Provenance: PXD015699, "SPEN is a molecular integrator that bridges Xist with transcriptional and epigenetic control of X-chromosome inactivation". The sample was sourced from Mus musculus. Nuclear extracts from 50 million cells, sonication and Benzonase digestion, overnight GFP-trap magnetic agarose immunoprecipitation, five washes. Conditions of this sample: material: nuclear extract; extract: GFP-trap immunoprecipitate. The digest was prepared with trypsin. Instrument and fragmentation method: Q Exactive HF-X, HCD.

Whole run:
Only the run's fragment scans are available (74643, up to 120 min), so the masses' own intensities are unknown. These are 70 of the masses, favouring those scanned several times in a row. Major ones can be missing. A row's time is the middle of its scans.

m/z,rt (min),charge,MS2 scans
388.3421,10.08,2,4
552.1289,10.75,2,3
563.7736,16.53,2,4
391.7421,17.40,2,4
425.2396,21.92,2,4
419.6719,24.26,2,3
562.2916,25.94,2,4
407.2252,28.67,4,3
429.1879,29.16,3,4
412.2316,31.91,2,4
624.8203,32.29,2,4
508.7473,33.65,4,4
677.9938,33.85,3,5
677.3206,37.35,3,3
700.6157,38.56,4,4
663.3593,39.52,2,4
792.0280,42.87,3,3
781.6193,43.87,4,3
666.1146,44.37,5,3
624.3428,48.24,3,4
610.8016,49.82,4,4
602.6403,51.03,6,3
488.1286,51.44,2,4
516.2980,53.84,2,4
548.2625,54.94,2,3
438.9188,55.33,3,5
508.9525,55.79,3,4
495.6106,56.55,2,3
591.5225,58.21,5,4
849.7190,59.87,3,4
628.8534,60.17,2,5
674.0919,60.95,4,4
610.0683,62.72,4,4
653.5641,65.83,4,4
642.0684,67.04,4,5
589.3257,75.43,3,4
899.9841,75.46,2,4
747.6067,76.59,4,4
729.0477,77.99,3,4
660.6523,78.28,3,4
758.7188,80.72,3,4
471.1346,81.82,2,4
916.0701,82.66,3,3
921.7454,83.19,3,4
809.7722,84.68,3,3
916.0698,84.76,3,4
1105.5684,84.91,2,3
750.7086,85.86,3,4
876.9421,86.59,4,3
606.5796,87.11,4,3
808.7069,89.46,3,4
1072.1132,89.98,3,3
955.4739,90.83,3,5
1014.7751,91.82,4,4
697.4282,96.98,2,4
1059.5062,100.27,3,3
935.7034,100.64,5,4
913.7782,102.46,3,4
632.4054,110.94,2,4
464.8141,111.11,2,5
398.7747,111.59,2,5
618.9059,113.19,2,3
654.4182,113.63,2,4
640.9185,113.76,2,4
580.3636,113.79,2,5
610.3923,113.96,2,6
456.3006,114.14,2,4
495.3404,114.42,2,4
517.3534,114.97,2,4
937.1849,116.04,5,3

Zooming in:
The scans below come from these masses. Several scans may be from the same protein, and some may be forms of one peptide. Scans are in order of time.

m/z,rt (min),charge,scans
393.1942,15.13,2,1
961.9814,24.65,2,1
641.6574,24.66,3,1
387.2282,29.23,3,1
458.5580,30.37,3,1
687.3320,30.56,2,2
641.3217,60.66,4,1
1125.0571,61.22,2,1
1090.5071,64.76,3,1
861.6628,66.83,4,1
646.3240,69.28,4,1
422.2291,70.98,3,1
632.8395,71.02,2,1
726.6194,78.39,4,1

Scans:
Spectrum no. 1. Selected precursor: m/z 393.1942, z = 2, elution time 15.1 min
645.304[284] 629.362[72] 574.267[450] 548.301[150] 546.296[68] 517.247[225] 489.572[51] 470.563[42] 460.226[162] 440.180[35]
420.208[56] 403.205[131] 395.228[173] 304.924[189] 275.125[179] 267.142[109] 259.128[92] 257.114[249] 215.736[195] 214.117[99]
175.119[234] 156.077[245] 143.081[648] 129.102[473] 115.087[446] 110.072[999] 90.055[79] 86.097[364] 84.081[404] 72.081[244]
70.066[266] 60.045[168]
Proposed peptides: not identified

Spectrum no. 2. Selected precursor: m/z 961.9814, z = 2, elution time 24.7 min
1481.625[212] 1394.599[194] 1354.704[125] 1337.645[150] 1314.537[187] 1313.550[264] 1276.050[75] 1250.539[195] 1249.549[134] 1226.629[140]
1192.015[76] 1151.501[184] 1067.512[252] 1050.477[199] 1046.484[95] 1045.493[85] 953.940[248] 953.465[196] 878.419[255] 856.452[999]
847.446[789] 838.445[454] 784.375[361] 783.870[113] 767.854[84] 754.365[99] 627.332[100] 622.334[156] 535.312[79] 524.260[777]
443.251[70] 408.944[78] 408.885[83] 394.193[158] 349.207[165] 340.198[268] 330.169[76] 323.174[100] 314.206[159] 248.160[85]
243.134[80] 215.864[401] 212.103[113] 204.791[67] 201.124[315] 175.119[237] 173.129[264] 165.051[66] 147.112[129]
Proposed peptides:
#1 NDPNKQEQIPHSSVTTK | 0.99
Peak identities:
147.112: y1
248.160: y2
340.198: int PNK
349.207: y3
535.312: y5
622.334: y6
838.445: y8-H2O
847.446: y15^2
856.452: y8
953.465: precursor-NH3^2
1050.477: b9-NH3
1067.512: b9
1226.629: y11
1354.704: y12
Apparently also in the isolation window: TVLESGGETGDGDNDTTKK (2+, m/z 962.44): b2 201.124, b3 314.206, b4 443.251, y8 878.419, y14 1394.599, y15 1481.625

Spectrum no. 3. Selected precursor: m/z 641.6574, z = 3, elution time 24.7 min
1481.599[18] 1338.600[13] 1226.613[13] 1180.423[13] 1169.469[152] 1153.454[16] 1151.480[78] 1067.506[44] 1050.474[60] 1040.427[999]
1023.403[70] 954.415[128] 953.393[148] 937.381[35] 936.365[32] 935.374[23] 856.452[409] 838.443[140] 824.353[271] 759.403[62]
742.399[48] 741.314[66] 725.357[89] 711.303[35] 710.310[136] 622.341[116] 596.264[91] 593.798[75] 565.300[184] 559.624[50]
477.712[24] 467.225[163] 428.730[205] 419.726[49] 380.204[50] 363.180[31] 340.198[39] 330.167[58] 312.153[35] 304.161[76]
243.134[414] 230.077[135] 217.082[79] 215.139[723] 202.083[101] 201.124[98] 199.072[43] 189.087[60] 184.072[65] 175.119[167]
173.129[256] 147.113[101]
Same neutral mass as scan 2, in a different charge state and at about the same time. The peaks in common include scan 2's b9, y1, y6 and y8.
Proposed peptides:
#1 NDPNKQEQIPHSSVTTK | 0.90
Peak identities:
147.113: y1
202.083: a2
230.077: b2
340.198: int PNK
380.204: y7^2
419.726: y8-H2O^2
428.730: y8^2
565.300: y15^3
622.341: y6
725.357: int PNKQEQ
759.403: y7
838.443: y8-H2O
856.452: y8
1067.506: b9

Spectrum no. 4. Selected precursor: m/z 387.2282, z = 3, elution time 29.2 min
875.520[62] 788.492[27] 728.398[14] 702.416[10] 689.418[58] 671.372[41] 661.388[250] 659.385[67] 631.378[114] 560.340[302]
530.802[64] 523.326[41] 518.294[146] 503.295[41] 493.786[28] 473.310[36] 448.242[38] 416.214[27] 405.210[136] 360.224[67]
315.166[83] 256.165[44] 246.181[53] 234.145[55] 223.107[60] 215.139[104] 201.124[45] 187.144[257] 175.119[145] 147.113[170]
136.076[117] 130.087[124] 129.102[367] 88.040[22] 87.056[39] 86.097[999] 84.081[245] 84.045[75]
Proposed peptides:
#1 VGQSVLKDVSK | 0.99
Peak identities:
84.045: imm(Q-NH3)
84.081: imm(K-NH3)
86.097: imm(L/I)
88.040: imm(D)
129.102: a2
130.087: y1-NH3
147.113: y1
234.145: y2
315.166: int QSV
448.242: y4
493.786: y9-NH3^2
530.802: y10^2
689.418: y6
788.492: y7
875.520: y8
Apparently also in the isolation window: LTSLNVK (2+, m/z 387.74): b2 215.139, y2 246.181, y3 360.224, y4 473.310, y5 560.340, y6 661.388

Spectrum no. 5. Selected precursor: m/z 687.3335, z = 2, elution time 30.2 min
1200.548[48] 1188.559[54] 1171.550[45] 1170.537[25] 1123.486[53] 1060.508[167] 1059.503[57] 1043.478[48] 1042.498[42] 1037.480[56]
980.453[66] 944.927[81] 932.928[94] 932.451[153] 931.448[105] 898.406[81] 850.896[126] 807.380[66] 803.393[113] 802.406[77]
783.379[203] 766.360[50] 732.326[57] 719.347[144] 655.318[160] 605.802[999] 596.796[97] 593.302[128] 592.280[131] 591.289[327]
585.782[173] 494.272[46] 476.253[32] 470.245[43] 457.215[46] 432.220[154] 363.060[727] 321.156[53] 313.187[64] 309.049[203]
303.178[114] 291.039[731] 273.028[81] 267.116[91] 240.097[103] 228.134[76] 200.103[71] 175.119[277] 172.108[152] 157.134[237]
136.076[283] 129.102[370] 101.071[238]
Proposed peptides:
#1 GVYRDQPYGRY | 0.90
Peak identities:
101.071: imm(Q)
129.102: a2
136.076: imm(Y)
321.156: y2-NH3
591.289: b5
596.796: b10^2
655.318: y5
719.347: b6
783.379: y6
898.406: y7
1037.480: y8-NH3
1200.548: y9-NH3
Apparently also in the isolation window: ALQQEQEIEQR (2+, m/z 686.35): y1 175.119, y2 303.178, b3 313.187, y3 432.220, y6 802.406, y7 931.448, y8 1059.503

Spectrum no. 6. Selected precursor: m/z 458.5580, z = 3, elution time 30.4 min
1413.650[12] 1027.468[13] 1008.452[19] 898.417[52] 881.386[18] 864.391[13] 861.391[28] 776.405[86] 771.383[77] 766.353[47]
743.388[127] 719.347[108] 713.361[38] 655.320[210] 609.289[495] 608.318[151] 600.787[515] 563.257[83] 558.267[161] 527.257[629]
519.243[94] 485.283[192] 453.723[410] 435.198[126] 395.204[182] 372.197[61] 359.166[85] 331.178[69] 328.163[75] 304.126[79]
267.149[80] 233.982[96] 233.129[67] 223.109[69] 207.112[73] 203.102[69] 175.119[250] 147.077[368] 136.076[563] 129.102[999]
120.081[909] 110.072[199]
Proposed peptides:
#1 GVYRDQPYGRY | 0.99
Peak identities:
129.102: a2
136.076: imm(Y)
328.163: y5^2
395.204: y3
435.198: int YRD
519.243: y8-NH3^2
558.267: y4
563.257: int YRDQ
609.289: y9^2
655.320: y5
719.347: b6
766.353: y6-NH3
881.386: y7-NH3

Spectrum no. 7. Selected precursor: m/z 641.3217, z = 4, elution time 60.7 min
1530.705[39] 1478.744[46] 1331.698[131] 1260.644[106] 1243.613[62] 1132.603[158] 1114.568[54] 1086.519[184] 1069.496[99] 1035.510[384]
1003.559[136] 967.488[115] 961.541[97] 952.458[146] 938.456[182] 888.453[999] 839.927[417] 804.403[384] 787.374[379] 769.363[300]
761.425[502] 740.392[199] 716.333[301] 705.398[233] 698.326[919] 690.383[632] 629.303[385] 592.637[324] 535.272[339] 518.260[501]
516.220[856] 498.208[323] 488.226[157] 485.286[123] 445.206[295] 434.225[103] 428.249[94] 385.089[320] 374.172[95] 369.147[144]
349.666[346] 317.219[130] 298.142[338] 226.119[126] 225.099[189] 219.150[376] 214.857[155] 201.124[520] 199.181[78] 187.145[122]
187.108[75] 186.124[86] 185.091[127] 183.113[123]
Proposed peptides:
#1 HSGSFLSAPAEFAQENKAPFEAVK | 0.99
Peak identities:
183.113: int LS-H2O
201.124: int LS
225.099: b2
298.142: int PAE
317.219: y3
349.666: b7-H2O^2
369.147: b4
374.172: int PFE
428.249: y4-H2O
445.206: int PAEF
488.226: a5
498.208: b5-H2O
516.220: b5
592.637: y16^3
629.303: b6
690.383: y6
698.326: b7-H2O
716.333: b7
761.425: y7
769.363: b8-H2O
787.374: b8
804.403: y14^2
839.927: y15^2
888.453: y16^2
967.488: y18^2
1003.559: y9
1132.603: y10
1331.698: y12

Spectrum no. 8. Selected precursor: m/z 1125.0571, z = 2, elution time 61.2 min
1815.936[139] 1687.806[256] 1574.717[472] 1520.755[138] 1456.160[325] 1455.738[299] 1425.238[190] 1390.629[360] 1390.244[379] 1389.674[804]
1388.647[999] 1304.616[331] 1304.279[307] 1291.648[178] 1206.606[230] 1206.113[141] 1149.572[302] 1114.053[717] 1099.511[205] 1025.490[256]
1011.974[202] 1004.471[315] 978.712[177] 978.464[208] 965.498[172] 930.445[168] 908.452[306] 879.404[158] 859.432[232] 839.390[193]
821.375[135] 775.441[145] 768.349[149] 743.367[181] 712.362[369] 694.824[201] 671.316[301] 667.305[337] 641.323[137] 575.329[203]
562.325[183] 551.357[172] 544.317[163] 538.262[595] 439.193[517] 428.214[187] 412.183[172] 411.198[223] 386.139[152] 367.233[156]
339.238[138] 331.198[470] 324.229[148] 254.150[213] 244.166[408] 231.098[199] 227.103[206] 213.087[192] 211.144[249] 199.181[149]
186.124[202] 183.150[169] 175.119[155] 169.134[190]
Proposed peptides:
#1 IIYTALGEPHEGSTLESFRE | 0.90
Peak identities:
199.181: a2
538.262: y4
544.317: b5-H2O
562.325: b5
641.323: b12^2
667.305: y5
694.824: y12^2
930.445: y17^2
1011.974: y18^2
1025.490: y9
1206.606: b11-H2O
1388.647: y12
1574.717: y14
1687.806: y15

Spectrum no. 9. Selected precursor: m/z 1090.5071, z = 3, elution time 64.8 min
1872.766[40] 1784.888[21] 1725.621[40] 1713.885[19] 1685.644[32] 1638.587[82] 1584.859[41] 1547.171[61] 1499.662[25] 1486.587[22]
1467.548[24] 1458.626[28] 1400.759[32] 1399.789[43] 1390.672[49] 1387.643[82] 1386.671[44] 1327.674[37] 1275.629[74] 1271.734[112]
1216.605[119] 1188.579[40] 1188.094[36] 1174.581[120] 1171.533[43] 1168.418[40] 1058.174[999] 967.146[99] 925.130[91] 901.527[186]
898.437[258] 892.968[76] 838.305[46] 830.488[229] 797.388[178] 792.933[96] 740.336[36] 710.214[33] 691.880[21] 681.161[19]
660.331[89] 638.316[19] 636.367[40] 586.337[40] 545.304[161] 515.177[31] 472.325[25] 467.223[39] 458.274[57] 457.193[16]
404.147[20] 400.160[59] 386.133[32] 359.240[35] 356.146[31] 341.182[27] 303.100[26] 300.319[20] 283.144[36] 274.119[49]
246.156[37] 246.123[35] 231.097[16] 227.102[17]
Proposed peptides:
#1 SWGS(ph)PDKGTGDMSVAEGQQGQGKAPNFLLAR | 0.95
Peak identities:
246.123: a2
246.156: y2
274.119: b2
341.182: int PDK
359.240: y3
400.160: b4-H3PO4
472.325: y4
636.367: y12^2
691.880: y13-NH3^2
710.214: b6
740.336: b7-H3PO4
792.933: y15^2
830.488: y7
838.305: b7
892.968: y17^2
901.527: y8
1168.418: b11
1171.533: b24-H3PO4^2
1188.094: y23^2
1216.605: y24^2
1271.734: y12
1386.671: y27^2
1399.789: y13
1458.626: b15-H3PO4
1467.548: b14-H2O
1584.859: y15
1685.644: b16
1713.885: y16
1725.621: b17-NH3

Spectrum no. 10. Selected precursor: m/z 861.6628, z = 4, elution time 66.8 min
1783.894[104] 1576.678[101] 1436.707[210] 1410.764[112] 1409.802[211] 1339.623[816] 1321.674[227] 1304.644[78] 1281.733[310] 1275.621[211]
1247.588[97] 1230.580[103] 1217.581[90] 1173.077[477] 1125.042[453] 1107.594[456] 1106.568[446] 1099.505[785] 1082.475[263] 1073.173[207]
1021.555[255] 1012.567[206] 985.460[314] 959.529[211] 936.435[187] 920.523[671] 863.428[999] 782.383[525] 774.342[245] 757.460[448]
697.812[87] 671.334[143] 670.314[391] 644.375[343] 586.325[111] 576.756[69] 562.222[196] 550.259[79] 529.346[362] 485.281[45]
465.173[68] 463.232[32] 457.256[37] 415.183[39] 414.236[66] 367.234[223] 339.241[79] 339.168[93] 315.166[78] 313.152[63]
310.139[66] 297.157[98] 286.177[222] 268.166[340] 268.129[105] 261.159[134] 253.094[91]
Proposed peptides:
#1 KVGEEQGQENPPDHDPIHDQSWYLDQILR | 0.90
Peak identities:
253.094: int DH
268.166: b3-NH3
310.139: int PPD
414.236: b4
415.183: int VGEE
463.232: int WYL
465.173: int PDHD
529.346: y4
550.259: b10^2
562.222: int PPDHD
644.375: y5
671.334: b6
757.460: y6
782.383: y19^3
920.523: y7
985.460: b9
1082.475: b10-NH3
1099.505: b10
1173.077: y19^2
1321.674: y10
1436.707: y11
1783.894: y14

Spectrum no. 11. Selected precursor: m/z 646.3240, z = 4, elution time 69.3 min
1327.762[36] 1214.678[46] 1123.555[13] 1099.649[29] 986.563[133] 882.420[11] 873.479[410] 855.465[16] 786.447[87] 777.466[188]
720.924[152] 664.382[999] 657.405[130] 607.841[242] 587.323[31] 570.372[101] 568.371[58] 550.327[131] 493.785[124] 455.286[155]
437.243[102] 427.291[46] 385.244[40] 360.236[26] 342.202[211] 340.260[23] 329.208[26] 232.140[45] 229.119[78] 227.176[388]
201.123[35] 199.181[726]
Proposed peptides:
#1 ILIDIREYWM(ox)DSEGEMKPGRK | 0.45
#2 ILIDIREYWMDSEGEM(ox)KPGRK | 0.45
Peak identities (top candidate):
199.181: a2
227.176: b2
340.260: b3
342.202: int LID
360.236: y3
427.291: a4
455.286: b4
568.371: b5

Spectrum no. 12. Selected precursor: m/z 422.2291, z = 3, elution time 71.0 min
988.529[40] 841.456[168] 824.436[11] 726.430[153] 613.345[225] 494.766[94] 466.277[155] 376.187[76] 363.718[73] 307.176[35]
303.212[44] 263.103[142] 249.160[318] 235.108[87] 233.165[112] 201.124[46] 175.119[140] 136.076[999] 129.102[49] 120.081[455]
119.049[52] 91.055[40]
Proposed peptides:
#1 YIFDLFYKR | 0.99
Peak identities:
120.081: imm(F)
136.076: imm(Y)
175.119: y1
235.108: int FD-CO
249.160: a2
263.103: int FD
303.212: y2
307.176: y4^2
363.718: y5^2
376.187: int IFD
466.277: y3
494.766: y7^2
613.345: y4
726.430: y5
824.436: y6-NH3
841.456: y6
988.529: y7

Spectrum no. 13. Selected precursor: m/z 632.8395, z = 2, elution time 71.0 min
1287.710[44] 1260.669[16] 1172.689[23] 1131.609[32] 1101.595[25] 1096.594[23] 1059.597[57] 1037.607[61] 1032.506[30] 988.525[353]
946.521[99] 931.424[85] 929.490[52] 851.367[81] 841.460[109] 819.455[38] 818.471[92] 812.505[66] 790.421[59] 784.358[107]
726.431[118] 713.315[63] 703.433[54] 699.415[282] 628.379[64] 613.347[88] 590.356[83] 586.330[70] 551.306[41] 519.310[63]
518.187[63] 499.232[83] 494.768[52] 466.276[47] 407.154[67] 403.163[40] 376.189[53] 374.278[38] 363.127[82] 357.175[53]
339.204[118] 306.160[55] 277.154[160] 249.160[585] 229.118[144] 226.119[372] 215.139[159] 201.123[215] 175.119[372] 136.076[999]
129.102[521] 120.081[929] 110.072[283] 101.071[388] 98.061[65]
Same neutral mass as scan 12, in a different charge state and at about the same time. The peaks in common include scan 12's y1, y3, y4, y5, y6, y7 and y7^2.
Proposed peptides:
#1 YIFDLFYKR | 0.99
Peak identities:
120.081: imm(F)
136.076: imm(Y)
175.119: y1
201.123: int DL-CO
229.118: int DL
249.160: a2
277.154: b2
376.189: int IFD
466.276: y3
494.768: y7^2
551.306: y8^2
613.347: y4
726.431: y5
841.460: y6
988.525: y7
1101.595: y8

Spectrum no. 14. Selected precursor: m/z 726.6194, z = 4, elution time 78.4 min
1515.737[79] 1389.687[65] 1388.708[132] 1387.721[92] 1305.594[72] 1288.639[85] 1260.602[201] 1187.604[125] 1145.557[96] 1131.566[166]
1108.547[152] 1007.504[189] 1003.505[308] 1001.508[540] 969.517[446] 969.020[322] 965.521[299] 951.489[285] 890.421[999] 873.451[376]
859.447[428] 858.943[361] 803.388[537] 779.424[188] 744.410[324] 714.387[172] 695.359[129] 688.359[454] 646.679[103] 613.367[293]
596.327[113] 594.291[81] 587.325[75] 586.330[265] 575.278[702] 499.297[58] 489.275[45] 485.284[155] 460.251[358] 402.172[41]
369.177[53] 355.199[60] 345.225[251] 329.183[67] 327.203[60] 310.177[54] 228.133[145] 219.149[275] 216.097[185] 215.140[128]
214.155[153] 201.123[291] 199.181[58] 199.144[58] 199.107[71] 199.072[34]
Proposed peptides:
#1 KGISLNMEQWSQLKEQISDIDDAVR | 0.99
Peak identities:
201.123: int IS
216.097: int SQ
228.133: int LN
329.183: int SQL
345.225: y3
460.251: y4
575.278: y5
594.291: b10^2
613.367: b6
688.359: y6
744.410: b7
803.388: y7
858.943: y15^2
859.447: y15^2 isotope
873.451: b8
890.421: y8
1001.508: b9
1003.505: y9
1007.504: y17-NH3^2
1108.547: b19^2
1131.566: y10
1187.604: b10
1260.602: y11
1388.708: y12

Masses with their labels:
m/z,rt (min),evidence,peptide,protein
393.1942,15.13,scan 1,no label,-
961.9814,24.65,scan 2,NDPNKQEQIPHSSVTTK,Pnma5
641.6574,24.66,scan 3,NDPNKQEQIPHSSVTTK,Pnma5
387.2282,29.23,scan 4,VGQSVLKDVSK,Kdm3b
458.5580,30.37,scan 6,GVYRDQPYGRY,Khdrbs3
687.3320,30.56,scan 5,GVYRDQPYGRY,Khdrbs3
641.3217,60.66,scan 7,HSGSFLSAPAEFAQENKAPFEAVK,Kdm3b
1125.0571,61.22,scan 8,IIYTALGEPHEGSTLESFRE,Pnma5
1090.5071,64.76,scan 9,SWGS(ph)PDKGTGDMSVAEGQQGQGKAPNFLLAR,Pnma5
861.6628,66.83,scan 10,KVGEEQGQENPPDHDPIHDQSWYLDQILR,Kdm3b
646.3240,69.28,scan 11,ILIDIREYWM(ox)DSEGEMKPGRK (site uncertain),Sub1
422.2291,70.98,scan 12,YIFDLFYKR,Bud31
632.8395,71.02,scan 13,YIFDLFYKR,Bud31
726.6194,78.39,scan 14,KGISLNMEQWSQLKEQISDIDDAVR,Sub1

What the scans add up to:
- Scans 2, 3, 8 and 9: 3 peptides of Paraneoplastic antigen-like protein 5 (Pnma5, Q5DTT8). These scans cover residues 457-504 and 599-618 of its 618 residues.
- Scans 4, 7 and 10: 3 peptides of Lysine-specific demethylase 3B (Kdm3b, Q6ZPY7). These scans cover residues 773-796, 878-888 and 1632-1660 of its 1762 residues.
- Scans 11 and 14: 2 peptides of Activated RNA polymerase II transcriptional coactivator p15 (Sub1, P11031). These scans cover residues 81-125 of its 127 residues.